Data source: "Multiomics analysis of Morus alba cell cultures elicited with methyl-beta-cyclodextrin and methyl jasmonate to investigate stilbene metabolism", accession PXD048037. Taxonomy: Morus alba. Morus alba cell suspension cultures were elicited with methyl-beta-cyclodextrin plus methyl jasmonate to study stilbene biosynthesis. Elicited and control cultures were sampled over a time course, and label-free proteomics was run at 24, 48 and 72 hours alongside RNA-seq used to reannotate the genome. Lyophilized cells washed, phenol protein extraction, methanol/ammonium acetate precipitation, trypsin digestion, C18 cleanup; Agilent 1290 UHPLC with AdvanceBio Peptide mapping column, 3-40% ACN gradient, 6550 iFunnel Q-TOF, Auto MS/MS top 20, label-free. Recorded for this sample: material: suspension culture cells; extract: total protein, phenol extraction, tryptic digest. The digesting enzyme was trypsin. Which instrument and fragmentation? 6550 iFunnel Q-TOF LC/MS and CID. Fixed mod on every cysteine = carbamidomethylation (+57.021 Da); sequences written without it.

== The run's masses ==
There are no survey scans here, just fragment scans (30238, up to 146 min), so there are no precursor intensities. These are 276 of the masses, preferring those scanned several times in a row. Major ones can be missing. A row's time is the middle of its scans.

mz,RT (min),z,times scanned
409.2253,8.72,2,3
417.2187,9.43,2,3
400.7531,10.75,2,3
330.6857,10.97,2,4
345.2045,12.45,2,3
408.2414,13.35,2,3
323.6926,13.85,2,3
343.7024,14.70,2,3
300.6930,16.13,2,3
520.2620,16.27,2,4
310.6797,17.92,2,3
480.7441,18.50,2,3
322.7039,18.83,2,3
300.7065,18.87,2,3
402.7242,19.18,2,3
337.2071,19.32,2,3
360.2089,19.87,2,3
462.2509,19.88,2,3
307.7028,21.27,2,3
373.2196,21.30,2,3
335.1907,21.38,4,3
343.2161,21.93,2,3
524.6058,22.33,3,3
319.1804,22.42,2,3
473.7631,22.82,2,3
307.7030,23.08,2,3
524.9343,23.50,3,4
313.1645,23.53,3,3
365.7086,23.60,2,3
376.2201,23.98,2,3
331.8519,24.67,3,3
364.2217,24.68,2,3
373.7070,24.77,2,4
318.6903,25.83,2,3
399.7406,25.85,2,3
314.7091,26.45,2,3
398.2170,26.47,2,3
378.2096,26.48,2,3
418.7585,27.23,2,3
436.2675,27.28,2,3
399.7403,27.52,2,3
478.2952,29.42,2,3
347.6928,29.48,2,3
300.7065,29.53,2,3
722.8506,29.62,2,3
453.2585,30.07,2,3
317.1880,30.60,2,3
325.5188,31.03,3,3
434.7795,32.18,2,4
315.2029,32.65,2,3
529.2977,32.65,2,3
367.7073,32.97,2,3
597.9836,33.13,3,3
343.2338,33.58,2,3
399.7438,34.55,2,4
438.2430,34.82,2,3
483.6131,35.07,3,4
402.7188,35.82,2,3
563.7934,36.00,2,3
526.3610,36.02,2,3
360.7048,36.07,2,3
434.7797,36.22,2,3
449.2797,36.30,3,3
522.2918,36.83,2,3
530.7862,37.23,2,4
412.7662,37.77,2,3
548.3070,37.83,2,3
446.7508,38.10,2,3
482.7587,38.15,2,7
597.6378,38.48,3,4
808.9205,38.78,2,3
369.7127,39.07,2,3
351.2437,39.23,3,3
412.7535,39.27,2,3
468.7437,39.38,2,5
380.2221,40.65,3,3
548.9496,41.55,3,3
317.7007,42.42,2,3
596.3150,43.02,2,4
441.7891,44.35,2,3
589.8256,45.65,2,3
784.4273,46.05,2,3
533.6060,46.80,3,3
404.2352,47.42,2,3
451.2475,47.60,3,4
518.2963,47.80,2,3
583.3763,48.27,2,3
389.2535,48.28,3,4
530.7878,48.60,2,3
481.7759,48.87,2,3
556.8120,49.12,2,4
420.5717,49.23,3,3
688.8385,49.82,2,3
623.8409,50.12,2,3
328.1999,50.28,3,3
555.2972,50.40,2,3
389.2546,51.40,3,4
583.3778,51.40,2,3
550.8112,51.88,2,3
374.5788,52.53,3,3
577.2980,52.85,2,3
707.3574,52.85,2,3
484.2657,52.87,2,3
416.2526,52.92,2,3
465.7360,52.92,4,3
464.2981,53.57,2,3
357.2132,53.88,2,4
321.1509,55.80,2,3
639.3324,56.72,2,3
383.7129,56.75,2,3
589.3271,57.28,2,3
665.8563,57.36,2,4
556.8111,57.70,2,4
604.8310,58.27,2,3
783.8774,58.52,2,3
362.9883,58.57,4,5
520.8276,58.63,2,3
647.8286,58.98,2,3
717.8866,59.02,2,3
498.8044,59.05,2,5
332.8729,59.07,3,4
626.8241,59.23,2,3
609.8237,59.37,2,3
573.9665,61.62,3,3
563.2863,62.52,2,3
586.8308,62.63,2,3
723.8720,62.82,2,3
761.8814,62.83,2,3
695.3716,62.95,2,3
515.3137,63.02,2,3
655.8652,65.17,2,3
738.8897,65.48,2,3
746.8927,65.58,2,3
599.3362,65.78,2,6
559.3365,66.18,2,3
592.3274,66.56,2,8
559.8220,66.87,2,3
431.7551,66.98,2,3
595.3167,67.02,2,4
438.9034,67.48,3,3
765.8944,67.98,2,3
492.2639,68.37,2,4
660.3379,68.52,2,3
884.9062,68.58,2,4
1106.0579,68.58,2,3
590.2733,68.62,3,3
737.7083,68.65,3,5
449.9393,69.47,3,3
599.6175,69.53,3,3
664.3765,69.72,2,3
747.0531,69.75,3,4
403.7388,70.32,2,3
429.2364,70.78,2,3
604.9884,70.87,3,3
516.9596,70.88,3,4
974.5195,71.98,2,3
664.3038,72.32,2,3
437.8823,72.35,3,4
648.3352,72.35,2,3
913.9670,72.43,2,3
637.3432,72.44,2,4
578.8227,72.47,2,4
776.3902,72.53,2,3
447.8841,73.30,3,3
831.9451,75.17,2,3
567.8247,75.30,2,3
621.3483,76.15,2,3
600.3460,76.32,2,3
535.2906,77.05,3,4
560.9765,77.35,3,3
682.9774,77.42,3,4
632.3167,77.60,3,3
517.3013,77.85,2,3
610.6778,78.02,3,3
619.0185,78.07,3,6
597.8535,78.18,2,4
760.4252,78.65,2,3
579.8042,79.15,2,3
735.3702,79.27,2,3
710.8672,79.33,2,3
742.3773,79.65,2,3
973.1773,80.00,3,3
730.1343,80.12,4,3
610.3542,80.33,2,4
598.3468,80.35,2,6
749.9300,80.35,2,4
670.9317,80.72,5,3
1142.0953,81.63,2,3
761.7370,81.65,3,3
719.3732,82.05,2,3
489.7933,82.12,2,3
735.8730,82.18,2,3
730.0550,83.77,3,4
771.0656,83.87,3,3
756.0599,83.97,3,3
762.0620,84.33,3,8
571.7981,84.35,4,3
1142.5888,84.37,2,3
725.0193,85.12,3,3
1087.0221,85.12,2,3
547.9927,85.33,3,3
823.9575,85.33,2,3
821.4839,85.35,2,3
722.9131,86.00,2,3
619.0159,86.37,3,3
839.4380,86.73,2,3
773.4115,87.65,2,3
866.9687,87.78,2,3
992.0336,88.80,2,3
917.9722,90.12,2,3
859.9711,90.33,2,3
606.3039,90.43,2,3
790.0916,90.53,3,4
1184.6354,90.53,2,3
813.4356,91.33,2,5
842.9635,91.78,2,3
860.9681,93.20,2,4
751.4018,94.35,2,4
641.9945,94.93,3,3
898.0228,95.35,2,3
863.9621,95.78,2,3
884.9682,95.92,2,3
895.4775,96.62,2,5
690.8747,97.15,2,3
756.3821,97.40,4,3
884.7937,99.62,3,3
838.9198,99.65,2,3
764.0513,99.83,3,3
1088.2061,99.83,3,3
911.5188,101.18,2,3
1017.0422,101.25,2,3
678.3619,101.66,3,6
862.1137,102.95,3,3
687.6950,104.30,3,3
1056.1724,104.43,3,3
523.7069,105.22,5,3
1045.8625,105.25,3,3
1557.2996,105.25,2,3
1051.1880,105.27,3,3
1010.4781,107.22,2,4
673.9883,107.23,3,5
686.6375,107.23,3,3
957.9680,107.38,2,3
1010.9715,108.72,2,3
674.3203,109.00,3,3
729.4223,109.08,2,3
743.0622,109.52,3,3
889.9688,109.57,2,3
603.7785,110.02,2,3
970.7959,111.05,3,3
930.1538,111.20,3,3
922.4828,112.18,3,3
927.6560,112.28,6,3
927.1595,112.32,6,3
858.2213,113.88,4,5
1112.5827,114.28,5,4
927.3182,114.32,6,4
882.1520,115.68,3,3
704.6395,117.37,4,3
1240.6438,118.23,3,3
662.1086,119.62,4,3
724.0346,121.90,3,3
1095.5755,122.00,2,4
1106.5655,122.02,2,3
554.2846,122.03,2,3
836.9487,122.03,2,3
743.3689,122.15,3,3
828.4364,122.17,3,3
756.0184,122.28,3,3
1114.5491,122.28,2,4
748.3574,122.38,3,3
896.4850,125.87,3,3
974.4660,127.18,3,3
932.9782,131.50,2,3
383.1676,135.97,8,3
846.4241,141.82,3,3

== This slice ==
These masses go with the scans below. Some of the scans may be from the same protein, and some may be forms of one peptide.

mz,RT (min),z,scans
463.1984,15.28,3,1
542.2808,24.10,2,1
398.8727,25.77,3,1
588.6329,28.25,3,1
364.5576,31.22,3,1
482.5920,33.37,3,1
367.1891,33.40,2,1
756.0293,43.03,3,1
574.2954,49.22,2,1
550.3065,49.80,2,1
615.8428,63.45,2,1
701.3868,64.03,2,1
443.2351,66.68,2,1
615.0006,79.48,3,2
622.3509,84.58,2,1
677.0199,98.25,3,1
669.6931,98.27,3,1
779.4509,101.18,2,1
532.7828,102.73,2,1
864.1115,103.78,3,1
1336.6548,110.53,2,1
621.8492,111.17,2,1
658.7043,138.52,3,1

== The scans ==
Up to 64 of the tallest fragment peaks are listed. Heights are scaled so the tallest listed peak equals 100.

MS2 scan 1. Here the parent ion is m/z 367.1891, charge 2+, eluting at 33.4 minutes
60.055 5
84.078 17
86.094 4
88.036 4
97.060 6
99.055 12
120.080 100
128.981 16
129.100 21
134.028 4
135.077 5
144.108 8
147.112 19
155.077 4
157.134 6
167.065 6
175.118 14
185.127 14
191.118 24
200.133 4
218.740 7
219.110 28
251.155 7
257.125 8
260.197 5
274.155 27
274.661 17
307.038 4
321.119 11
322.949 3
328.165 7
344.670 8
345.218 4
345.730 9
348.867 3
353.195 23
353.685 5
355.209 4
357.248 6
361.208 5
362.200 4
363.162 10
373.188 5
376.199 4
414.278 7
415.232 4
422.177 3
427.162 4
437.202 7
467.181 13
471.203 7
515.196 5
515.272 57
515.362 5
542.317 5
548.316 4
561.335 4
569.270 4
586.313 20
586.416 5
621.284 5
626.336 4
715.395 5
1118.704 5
Best hit: unidentified

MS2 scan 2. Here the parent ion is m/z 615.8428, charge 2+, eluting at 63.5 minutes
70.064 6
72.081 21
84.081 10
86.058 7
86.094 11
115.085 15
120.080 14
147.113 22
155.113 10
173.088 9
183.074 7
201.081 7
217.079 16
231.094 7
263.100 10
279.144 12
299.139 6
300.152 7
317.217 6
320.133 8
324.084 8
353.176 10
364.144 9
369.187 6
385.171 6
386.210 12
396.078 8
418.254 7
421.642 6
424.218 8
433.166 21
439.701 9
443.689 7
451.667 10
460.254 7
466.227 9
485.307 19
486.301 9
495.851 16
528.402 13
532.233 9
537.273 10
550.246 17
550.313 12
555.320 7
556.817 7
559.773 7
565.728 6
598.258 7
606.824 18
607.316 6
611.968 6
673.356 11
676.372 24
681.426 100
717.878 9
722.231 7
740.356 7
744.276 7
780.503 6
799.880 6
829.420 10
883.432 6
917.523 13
Best hit: FDTSVPVPQIK
Estimated confidence: 99%
From: Quinone oxidoreductase-like protein (L484_020496, W9S0J5, Morus notabilis)
Peak identities: y1 (147.113), y4 (485.307), y6 (681.426), y7 (780.503), b2 (263.100), b3 (364.144), b5 (550.246), b4-H2O (433.166), b5-H2O (532.233), prec-H2O²⁺ (606.824), prec-NH3²⁺ (607.316), imm P (70.064), imm V (72.081), imm K-NH3 (84.081), imm L/I (86.094), imm F (120.080)

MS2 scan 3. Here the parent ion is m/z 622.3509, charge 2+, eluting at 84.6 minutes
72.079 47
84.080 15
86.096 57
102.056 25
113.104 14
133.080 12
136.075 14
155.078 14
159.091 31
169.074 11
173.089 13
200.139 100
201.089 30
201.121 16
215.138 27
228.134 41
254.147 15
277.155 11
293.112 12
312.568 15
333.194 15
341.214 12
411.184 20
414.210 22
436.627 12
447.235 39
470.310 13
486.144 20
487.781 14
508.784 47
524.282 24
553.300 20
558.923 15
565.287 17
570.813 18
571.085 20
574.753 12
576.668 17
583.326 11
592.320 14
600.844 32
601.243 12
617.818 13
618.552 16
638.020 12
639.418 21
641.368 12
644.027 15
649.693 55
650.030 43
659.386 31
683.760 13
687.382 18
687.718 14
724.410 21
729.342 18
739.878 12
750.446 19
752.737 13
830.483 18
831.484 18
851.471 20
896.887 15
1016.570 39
Best hit: NIWK[Carbamyl]VINWK
Estimated confidence: 90%
From: Superoxide dismutase (L484_011225, W9RUJ9, Morus notabilis)
Peak identities: y2 (333.194), y3 (447.235), y5 (659.386), y6 (830.483), y7 (1016.570), y7²⁺ (508.784), b2 (228.134), b3 (414.210), a2 (200.139), imm V (72.079), imm K-NH3 (84.080), imm L/I (86.096), imm W (159.091), y6 13C (831.484)

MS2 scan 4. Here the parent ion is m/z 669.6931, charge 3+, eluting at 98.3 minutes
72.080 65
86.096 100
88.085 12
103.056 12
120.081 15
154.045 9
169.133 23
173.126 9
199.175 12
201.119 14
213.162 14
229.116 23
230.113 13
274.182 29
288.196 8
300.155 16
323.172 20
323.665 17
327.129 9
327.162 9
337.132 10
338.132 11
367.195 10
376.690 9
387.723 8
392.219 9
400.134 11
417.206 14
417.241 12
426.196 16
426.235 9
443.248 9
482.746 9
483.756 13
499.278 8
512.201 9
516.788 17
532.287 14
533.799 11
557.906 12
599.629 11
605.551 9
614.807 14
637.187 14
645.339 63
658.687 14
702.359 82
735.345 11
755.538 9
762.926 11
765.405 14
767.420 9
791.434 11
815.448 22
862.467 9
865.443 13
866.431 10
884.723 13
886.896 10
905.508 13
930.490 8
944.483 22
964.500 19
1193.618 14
Best hit: GGPVDPQTLVVELGPMEIR
Estimated confidence: 90%
From: alpha-mannosidase (L484_008682, W9R0T3, Morus notabilis)
Peak identities: y3 (417.241), y5 (645.339), y5²⁺ (323.172), y6 (702.359), y7 (815.448), y8 (944.483), y14²⁺ (791.434), b5 (426.196), b9 (865.443), b10 (964.500), internal VE (229.116), internal QT (230.113), internal ELG (300.155), imm V (72.080), imm L/I (86.096)

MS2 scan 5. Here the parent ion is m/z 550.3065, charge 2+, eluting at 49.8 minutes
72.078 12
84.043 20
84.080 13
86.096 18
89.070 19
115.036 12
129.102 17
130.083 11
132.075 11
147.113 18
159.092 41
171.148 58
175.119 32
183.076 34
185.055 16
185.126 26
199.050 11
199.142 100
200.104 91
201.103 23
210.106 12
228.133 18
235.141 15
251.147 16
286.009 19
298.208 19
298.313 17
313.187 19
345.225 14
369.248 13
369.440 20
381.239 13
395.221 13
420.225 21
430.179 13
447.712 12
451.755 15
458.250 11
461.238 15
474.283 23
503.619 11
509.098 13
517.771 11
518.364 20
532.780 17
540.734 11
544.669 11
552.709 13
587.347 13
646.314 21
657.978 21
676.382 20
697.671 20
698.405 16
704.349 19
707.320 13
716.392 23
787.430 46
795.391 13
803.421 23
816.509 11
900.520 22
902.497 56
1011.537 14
Best hit: AQLAELEAVR
Estimated confidence: 98%
From: Protein BLISTER (L484_019912, W9QV30, Morus notabilis)
Peak identities: y1 (175.119), y3 (345.225), y5 (587.347), y6 (716.392), y7 (787.430), y8 (900.520), b2 (200.104), b3 (313.187), y9-NH3 (1011.537), b2-NH3 (183.076), imm E-H2O (84.043), imm L/I (86.096)

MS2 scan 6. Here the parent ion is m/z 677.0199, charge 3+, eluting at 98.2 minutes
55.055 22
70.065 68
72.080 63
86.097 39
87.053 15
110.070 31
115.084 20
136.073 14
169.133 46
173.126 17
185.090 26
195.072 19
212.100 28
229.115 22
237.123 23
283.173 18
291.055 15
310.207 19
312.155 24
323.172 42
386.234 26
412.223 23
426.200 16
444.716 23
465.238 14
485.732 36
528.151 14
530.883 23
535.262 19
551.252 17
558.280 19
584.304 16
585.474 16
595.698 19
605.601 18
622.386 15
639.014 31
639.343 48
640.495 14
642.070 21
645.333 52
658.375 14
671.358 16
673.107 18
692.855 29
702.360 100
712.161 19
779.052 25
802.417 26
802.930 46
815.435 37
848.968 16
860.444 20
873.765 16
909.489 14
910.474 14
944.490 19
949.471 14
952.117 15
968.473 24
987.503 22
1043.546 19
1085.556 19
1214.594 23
Best hit: unassigned

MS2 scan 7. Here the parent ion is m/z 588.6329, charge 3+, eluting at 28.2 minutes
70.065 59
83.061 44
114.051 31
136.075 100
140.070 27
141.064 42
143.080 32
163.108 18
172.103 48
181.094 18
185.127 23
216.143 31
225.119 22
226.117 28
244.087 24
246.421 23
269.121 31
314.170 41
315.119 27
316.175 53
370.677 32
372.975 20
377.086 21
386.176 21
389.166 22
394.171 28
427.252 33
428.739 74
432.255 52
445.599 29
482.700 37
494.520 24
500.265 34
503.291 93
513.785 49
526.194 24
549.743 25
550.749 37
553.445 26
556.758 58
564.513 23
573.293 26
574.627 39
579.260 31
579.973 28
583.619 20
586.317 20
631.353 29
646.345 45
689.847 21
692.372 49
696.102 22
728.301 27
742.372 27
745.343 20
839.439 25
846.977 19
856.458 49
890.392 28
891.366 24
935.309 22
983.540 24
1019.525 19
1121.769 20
Best hit: ADAGASK[Carbamyl]TYPQQAGTVR
Estimated confidence: 40%
Also possible: another sequence or form, 60%
From: Eukaryotic translation initiation factor 5A (L484_015229, W9S2P4, Morus notabilis), if the peptide is right
Peak identities: y4 (432.255), y5 (503.291), y6 (631.353), y6²⁺ (316.175), y8 (856.458), y8²⁺ (428.739), y9 (1019.525), y11²⁺ (646.345), y12²⁺ (689.847), b8 (745.343), y7-NH3 (742.372), y8-NH3 (839.439), b9-H2O (890.392), imm P (70.065), imm Y (136.075)

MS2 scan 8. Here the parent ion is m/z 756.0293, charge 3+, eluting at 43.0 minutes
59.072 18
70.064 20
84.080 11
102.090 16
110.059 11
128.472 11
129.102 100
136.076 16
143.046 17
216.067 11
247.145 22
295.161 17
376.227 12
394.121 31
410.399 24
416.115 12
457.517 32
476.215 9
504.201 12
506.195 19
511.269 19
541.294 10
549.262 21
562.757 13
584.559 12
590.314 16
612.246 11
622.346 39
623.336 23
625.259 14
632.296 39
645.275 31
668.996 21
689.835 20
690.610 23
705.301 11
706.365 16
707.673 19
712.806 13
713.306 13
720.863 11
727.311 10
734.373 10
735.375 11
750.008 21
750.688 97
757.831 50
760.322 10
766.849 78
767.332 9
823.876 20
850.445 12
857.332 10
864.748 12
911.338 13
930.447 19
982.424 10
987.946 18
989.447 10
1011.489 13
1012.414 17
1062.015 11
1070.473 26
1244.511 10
Best hit: no peptide assigned

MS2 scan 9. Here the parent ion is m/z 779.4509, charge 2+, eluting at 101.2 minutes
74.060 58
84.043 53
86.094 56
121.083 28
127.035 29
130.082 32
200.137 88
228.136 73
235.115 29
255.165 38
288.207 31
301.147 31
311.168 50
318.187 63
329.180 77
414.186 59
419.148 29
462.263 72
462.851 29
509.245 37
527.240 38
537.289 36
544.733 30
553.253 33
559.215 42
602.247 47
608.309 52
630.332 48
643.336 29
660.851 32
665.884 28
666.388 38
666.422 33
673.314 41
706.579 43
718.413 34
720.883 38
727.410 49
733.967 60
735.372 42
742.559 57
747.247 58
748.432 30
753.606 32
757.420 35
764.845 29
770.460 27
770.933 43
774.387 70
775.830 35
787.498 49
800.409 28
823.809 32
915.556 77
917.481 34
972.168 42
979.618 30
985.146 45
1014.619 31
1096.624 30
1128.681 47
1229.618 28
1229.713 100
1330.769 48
Best hit: NLTTNVQVILSSLR
Estimated confidence: 99%
From: La-related protein 1B (L484_016028, W9RMM6, Morus notabilis)
Peak identities: y4 (462.263), y7 (787.498), y8 (915.556), y9 (1014.619), y11 (1229.713), y12 (1330.769), y12²⁺ (665.884), b2 (228.136), b3 (329.180), b6 (643.336), b10 (1096.624), b3-H2O (311.168), b5-NH3 (527.240), a2 (200.137), prec-NH3²⁺ (770.933), imm T (74.060), imm Q-NH3 (84.043), imm L/I (86.094), y12²⁺ 13C (666.388)

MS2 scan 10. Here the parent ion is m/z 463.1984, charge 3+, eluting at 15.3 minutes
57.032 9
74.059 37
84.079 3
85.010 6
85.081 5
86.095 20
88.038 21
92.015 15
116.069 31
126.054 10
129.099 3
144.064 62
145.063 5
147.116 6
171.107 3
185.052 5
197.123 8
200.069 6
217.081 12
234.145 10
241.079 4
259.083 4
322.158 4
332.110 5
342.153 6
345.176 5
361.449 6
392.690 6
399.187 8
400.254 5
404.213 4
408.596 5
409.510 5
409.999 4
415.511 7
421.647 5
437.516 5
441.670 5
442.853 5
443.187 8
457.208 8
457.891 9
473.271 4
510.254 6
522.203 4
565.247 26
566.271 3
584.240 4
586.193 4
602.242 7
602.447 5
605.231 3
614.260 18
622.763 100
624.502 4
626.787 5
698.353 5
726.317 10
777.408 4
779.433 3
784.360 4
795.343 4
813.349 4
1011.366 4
Best hit: [Acetyl]-TDSEEHHFESK
Estimated confidence: 99%
From: Eukaryotic translation initiation factor 5A (L484_015229, W9S2P4, Morus notabilis)
Peak identities: y1²⁺ (74.059), y2 (234.145), y4 (510.254), y6 (784.360), y6²⁺ (392.690), y7²⁺ (457.208), y9²⁺ (565.247), y10²⁺ (622.763), y10³⁺ (415.511), b1 (144.064), y3-H2O (345.176), y10-NH3²⁺ (614.260), b2-H2O (241.079), b5-H2O (586.193), a1 (116.069), internal SE (217.081), internal DSE (332.110), imm K-NH3 (84.079), imm D (88.038)

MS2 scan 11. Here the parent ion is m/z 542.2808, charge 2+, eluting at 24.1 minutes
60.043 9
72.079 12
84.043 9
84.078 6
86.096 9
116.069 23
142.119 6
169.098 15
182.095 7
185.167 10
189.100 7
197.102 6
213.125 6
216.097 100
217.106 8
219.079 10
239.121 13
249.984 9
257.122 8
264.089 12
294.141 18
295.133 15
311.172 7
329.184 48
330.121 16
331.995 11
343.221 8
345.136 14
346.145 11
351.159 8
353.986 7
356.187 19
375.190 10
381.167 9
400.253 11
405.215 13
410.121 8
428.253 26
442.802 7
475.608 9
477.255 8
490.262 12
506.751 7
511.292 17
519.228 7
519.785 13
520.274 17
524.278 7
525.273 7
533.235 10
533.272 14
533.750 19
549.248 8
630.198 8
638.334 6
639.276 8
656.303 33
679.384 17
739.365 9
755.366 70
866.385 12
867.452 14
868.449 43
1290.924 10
Best hit: SQLVNGEVTH
Estimated confidence: 90%
From: La-related protein 1B (L484_016028, W9RMM6, Morus notabilis)
Peak identities: y2 (257.122), y3 (356.187), y6 (656.303), y7 (755.366), y8 (868.449), b2 (216.097), b3 (329.184), b4 (428.253), y6-NH3 (639.276), b3-H2O (311.172), b5-H2O (524.278), b5-NH3 (525.273), a4 (400.253), prec-H2O²⁺ (533.272), imm S (60.043), imm V (72.079), imm E-H2O (84.043), imm L/I (86.096)

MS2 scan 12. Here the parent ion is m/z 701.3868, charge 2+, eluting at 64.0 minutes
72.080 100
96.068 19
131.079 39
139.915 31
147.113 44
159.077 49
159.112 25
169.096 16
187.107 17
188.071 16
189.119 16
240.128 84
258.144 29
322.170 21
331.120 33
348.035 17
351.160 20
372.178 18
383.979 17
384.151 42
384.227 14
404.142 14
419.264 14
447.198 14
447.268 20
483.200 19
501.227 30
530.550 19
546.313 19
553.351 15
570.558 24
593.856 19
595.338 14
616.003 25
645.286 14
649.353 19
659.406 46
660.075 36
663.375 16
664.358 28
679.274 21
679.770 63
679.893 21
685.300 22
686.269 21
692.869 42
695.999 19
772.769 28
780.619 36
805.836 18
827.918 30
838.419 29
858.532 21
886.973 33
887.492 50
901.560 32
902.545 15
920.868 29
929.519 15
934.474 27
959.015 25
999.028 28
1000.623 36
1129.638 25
Best hit: GDASAVAK[Carbamyl]LQSAIK
Estimated confidence: 25%
Also possible: another sequence or form, 75%
From: Superoxide dismutase (L484_011225, W9RUJ9, Morus notabilis), if the peptide is right
Peak identities: y1 (147.113), y6 (659.406), y8 (901.560), y9 (1000.623), b4 (331.120), b6 (501.227), y13-NH3²⁺ (664.358), b5-H2O (384.151), prec-NH3²⁺ (692.869), internal SAV (258.144), imm V (72.080)

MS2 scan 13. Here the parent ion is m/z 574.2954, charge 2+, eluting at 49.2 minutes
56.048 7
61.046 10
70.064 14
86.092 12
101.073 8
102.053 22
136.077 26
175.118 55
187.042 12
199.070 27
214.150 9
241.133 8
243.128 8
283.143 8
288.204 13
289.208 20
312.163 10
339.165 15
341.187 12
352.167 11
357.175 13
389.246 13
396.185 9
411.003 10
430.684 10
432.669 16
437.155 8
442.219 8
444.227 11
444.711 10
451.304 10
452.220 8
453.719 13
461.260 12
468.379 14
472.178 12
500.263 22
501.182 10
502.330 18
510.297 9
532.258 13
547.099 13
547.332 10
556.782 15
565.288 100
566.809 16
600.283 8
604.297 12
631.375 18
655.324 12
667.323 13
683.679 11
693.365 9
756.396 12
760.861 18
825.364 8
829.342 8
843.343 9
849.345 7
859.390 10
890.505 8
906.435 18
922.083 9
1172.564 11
Best hit: QLDCELTLR
Estimated confidence: 99%
From: Biotin carboxyl carrier protein of acetyl-CoA carboxylase (L484_021010, W9R4P6, Morus notabilis)
Peak identities: y1 (175.118), y2 (288.204), y3 (389.246), y4 (502.330), y5 (631.375), y7 (906.435), y7²⁺ (453.719), b3 (357.175), y7-H2O²⁺ (444.711), b3-H2O (339.165), b7-NH3 (843.343), a1 (101.073), prec-H2O²⁺ (565.288), imm E (102.053)

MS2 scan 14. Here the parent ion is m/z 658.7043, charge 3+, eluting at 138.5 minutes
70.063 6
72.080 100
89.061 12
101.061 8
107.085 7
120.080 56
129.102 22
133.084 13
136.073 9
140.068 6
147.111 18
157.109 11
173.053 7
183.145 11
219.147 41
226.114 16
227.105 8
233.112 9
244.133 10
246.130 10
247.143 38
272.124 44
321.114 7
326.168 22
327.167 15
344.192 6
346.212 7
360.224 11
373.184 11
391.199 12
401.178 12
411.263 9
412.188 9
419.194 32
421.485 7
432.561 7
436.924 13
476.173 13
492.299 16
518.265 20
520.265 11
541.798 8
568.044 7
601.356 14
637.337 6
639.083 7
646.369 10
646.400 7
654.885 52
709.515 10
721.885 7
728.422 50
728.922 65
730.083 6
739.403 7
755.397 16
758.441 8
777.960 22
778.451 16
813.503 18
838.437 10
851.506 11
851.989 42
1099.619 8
Best hit: unidentified

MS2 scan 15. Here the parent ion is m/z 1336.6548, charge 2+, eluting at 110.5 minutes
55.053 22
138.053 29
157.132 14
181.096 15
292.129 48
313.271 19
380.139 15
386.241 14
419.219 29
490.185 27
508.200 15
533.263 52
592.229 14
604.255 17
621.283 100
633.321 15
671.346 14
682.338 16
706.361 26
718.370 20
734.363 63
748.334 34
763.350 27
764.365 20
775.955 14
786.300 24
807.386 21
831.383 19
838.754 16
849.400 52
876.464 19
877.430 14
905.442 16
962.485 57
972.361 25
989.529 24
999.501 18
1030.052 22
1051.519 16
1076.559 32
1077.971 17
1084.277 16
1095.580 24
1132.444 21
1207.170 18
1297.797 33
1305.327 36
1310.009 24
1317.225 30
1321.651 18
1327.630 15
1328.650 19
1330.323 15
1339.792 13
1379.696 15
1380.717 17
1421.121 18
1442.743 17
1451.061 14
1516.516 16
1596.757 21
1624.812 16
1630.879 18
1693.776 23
Best hit: TDYQLIDISEDGFVSLLTENGNTK
Estimated confidence: 99%
From: Eukaryotic translation initiation factor 5A (L484_015229, W9S2P4, Morus notabilis)
Peak identities: y4 (419.219), y5 (533.263), y7 (763.350), y9 (989.529), y10 (1076.559), y13 (1379.696), b3 (380.139), b4 (508.200), b5 (621.283), b6 (734.363), b7 (849.400), b8 (962.485), b14 (1596.757), y16-NH3 (1693.776), b4-H2O (490.185), b5-NH3 (604.255), b7-H2O (831.383), prec-H2O²⁺ (1327.630)

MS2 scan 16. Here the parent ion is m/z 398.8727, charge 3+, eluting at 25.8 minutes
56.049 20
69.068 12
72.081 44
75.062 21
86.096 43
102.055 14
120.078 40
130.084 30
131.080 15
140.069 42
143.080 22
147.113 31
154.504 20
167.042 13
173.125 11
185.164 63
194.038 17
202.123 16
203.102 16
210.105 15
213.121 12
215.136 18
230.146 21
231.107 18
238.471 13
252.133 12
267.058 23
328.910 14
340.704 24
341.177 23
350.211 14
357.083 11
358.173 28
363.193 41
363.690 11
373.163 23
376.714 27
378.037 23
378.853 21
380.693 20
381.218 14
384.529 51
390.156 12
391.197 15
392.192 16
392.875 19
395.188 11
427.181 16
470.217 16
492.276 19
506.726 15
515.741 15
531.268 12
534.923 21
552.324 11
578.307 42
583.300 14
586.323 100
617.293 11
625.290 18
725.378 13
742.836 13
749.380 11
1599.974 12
Best hit: no confident match

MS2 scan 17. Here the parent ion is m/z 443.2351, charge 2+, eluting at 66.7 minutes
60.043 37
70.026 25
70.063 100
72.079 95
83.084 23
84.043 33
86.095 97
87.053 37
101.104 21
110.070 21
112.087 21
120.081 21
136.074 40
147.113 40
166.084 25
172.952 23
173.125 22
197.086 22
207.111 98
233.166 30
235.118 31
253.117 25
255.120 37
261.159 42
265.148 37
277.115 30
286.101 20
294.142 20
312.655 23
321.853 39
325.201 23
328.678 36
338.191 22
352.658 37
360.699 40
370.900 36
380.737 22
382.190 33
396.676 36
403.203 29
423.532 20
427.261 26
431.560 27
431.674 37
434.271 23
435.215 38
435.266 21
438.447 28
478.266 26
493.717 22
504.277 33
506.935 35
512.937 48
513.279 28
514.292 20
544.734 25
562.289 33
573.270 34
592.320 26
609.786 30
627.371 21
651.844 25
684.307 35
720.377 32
Best hit: FPHPLQF
Estimated confidence: 50%
Also possible: another sequence or form, 50%
From: E1 ubiquitin-activating enzyme (L484_011695, W9QQR2, Morus notabilis), if the peptide is right
Peak identities: y1 (166.084), y2 (294.142), y4 (504.277), b3 (382.190), b5 (592.320), b6 (720.377), b6²⁺ (360.699), y2-NH3 (277.115), y5-NH3²⁺ (312.655), imm P (70.063), imm Q-NH3 (84.043), imm L/I (86.095), imm H (110.070), imm F (120.081)

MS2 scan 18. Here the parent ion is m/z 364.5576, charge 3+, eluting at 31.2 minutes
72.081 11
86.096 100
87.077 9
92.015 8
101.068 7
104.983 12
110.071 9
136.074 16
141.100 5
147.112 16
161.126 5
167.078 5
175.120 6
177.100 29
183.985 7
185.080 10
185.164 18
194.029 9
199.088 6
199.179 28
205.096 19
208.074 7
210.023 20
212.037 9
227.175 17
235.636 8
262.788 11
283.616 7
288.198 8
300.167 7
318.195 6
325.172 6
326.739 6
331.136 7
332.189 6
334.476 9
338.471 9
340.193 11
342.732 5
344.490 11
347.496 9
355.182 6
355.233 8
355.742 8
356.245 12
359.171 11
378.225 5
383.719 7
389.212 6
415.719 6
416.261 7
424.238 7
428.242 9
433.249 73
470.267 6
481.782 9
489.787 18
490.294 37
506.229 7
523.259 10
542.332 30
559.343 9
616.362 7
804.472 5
Best hit: ILVSHPLNAK
Estimated confidence: 99%
From: 2,3-bisphosphoglycerate-independent phosphoglycerate mutase 1 (L484_009684, W9S310, Morus notabilis)
Peak identities: y1 (147.112), y3 (332.189), y5 (542.332), y6²⁺ (340.193), y7²⁺ (383.719), y8²⁺ (433.249), y9²⁺ (489.787), b2 (227.175), y4-NH3 (428.242), y8-H2O²⁺ (424.238), a2 (199.179), imm V (72.081), imm L/I (86.096), imm H (110.071)

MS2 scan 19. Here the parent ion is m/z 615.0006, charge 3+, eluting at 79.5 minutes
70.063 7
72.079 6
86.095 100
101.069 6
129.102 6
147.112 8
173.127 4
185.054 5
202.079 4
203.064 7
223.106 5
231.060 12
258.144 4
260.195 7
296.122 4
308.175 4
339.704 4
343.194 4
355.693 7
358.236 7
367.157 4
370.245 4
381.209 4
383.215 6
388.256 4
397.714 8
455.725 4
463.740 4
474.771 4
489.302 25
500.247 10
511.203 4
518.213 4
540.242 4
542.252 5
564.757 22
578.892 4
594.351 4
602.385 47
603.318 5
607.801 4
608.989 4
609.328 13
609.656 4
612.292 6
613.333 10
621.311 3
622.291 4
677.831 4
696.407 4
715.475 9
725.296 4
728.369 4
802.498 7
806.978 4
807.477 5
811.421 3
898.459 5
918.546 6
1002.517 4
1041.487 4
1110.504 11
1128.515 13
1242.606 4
Best hit: DDLRLPTDDSLLTQIK
Estimated confidence: 99%
From: Eukaryotic translation initiation factor 5A (L484_015229, W9S2P4, Morus notabilis)
Peak identities: y1 (147.112), y2 (260.195), y3 (388.256), y4 (489.302), y5 (602.385), y6 (715.475), y6²⁺ (358.236), y7 (802.498), y14²⁺ (806.978), b2 (231.060), b4 (500.247), b5 (613.333), b6²⁺ (355.693), b7 (811.421), b8²⁺ (463.740), b9 (1041.487), b10 (1128.515), b10²⁺ (564.757), b11²⁺ (621.311), b13²⁺ (728.369), y1-H2O (129.102), y3-H2O (370.245), b10-H2O (1110.504), b11-H2O²⁺ (612.292), a2 (203.064), prec-H2O³⁺ (608.989), prec-NH3³⁺ (609.328), internal LTQ (343.194), imm P (70.063), imm L/I (86.095), imm Q (101.069), y14²⁺ 13C (807.477)

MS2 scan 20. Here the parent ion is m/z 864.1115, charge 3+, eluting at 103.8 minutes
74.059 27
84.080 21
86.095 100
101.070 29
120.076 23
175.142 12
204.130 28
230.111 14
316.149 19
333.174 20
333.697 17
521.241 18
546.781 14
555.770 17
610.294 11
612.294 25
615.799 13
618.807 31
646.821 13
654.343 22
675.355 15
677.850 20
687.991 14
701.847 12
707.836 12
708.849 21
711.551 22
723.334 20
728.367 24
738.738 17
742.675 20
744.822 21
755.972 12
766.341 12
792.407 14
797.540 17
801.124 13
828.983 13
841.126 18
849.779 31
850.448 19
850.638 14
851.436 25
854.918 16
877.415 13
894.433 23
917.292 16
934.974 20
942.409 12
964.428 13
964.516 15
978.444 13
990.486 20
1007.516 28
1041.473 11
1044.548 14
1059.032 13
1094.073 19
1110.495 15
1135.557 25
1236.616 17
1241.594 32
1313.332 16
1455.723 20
Best hit: DDLRLPTDDSLLTQIK[Carbamyl]DGFAEGK
Estimated confidence: 35%
Also possible: another sequence or form, 65%
From: Eukaryotic translation initiation factor 5A (L484_015229, W9S2P4, Morus notabilis), if the peptide is right
Peak identities: y1²⁺ (74.059), y3 (333.174), y7 (723.334), y8 (894.433), y9 (1007.516), y10 (1135.557), y11 (1236.616), y11²⁺ (618.807), y12²⁺ (675.355), b9 (1041.473), b9²⁺ (521.241), b11 (1241.594), b12²⁺ (677.850), b13 (1455.723), b13²⁺ (728.367), b14²⁺ (792.407), y8-NH3 (877.415), y9-NH3 (990.486), y11-NH3²⁺ (610.294), b10-H2O (1110.495), b11-H2O²⁺ (612.294), a3 (316.149), internal TQ (230.111), imm K-NH3 (84.080), imm L/I (86.095), imm Q (101.070)

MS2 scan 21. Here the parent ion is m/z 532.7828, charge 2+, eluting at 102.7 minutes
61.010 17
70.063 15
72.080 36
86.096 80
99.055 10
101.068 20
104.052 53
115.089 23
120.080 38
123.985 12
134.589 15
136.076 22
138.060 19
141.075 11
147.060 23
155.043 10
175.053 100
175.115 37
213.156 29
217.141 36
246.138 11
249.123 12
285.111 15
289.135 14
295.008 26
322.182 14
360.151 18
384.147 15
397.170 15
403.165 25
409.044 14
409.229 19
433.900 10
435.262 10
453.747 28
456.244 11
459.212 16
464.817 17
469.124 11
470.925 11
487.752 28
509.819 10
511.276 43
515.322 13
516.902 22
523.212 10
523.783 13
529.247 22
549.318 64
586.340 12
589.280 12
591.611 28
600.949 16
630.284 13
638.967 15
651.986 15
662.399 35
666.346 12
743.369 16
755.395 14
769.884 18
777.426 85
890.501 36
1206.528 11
Best hit: [Carbamyl]-MLDINLFR
Estimated confidence: 90%
From: serine--tRNA ligase (L484_001167, W9RWJ2, Morus notabilis)
Peak identities: y2 (322.182), y4 (549.318), y5 (662.399), y6 (777.426), y7 (890.501), b1 (175.053), b3 (403.165), b5 (630.284), b6 (743.369), a1 (147.060), prec-H2O²⁺ (523.783), internal LDIN (456.244), imm L/I (86.096), imm M (104.052), imm F (120.080)

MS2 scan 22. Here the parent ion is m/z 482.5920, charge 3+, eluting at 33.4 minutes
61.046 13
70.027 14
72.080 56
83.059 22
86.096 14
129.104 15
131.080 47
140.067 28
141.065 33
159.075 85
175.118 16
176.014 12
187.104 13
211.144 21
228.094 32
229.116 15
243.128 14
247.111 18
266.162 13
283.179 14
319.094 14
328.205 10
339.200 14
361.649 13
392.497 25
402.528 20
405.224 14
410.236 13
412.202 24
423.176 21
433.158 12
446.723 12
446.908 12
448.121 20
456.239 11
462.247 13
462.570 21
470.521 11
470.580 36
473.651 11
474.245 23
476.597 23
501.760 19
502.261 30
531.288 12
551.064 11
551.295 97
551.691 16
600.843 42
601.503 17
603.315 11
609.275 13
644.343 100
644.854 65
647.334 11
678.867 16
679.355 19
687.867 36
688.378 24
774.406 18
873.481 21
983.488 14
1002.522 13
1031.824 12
Best hit: ASSVVEVQDDKIR
Estimated confidence: 99%
From: La-related protein 1B (L484_016028, W9RMM6, Morus notabilis)
Peak identities: y1 (175.118), y4²⁺ (266.162), y6 (774.406), y7 (873.481), y8 (1002.522), y8²⁺ (501.760), y9²⁺ (551.295), y11²⁺ (644.343), y12²⁺ (687.867), b2 (159.075), y12-H2O²⁺ (678.867), y12-NH3²⁺ (679.355), b2-H2O (141.065), b3-H2O (228.094), a2 (131.080), internal VE (229.116), internal VEVQ (456.239), imm V (72.080), imm L/I (86.096)

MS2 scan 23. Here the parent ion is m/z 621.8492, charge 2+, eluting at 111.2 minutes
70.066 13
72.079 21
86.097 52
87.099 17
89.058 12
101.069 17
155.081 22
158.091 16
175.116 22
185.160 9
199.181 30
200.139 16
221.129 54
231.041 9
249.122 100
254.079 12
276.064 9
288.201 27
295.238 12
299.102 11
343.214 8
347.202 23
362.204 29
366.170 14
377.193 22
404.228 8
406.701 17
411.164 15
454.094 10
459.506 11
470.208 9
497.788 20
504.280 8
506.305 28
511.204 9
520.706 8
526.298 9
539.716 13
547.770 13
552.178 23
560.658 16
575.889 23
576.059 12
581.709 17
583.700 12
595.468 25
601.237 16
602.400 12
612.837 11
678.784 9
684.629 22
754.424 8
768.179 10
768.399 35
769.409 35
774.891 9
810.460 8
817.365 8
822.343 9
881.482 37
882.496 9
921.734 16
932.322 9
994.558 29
Best hit: TFLIDFAFLR
Estimated confidence: 99%
From: alpha-mannosidase (L484_008682, W9R0T3, Morus notabilis)
Peak identities: y1 (175.116), y2 (288.201), y4 (506.305), y6 (768.399), y7 (881.482), y8 (994.558), y8²⁺ (497.788), b2 (249.122), b3 (362.204), y1-NH3 (158.091), a2 (221.129), prec-H2O²⁺ (612.837), imm L/I (86.097)

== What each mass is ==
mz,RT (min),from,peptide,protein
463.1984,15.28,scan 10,[Acetyl]-TDSEEHHFESK,Eukaryotic translation initiation factor 5A (W9S2P4)
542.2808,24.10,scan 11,SQLVNGEVTH,La-related protein 1B (W9RMM6)
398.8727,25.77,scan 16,no label,-
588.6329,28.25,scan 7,ADAGASK[Carbamyl]TYPQQAGTVR (only a guess),"Eukaryotic translation initiation factor 5A (W9S2P4), if the peptide is right"
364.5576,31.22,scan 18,ILVSHPLNAK,"2,3-bisphosphoglycerate-independent phosphoglycerate mutase 1 (W9S310)"
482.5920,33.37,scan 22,ASSVVEVQDDKIR,La-related protein 1B (W9RMM6)
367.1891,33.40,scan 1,no label,-
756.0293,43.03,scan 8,no label,-
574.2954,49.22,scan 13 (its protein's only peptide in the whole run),QLDCELTLR,Biotin carboxyl carrier protein of acetyl-CoA carboxylase (W9R4P6) (rests on one peptide)
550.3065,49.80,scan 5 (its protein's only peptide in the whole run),AQLAELEAVR,Protein BLISTER (W9QV30) (rests on one peptide)
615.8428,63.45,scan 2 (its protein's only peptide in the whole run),FDTSVPVPQIK,Quinone oxidoreductase-like protein (W9S0J5) (rests on one peptide)
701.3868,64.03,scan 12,GDASAVAK[Carbamyl]LQSAIK (only a guess),"Superoxide dismutase (W9RUJ9), if the peptide is right"
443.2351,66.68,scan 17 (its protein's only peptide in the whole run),FPHPLQF (only a guess),"E1 ubiquitin-activating enzyme (W9QQR2), if the peptide is right (rests on one peptide)"
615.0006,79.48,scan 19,DDLRLPTDDSLLTQIK,Eukaryotic translation initiation factor 5A (W9S2P4)
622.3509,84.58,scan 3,NIWK[Carbamyl]VINWK,Superoxide dismutase (W9RUJ9)
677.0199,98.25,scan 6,no label,-
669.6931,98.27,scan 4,GGPVDPQTLVVELGPMEIR,alpha-mannosidase (W9R0T3)
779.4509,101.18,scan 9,NLTTNVQVILSSLR,La-related protein 1B (W9RMM6)
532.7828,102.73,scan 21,[Carbamyl]-MLDINLFR,serine--tRNA ligase (W9RWJ2)
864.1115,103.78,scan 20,DDLRLPTDDSLLTQIK[Carbamyl]DGFAEGK (only a guess),"Eukaryotic translation initiation factor 5A (W9S2P4), if the peptide is right"
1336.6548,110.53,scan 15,TDYQLIDISEDGFVSLLTENGNTK,Eukaryotic translation initiation factor 5A (W9S2P4)
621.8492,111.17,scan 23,TFLIDFAFLR,alpha-mannosidase (W9R0T3)
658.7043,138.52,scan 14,no label,-

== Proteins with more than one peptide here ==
- Scans 4 and 23: 2 peptides of alpha-mannosidase (L484_008682, W9R0T3, Morus notabilis). These scans cover residues 859-887 of its 891 residues.
- Scans 9, 11 and 22: 3 peptides of La-related protein 1B (L484_016028, W9RMM6, Morus notabilis). These scans cover residues 443-469 and 544-553 of its 553 residues.
- Scans 10, 15 and 19: 3 peptides of Eukaryotic translation initiation factor 5A (L484_015229, W9S2P4, Morus notabilis). These scans cover residues 2-12 and 90-129 of its 160 residues. Scans 7 and 20 may belong here too.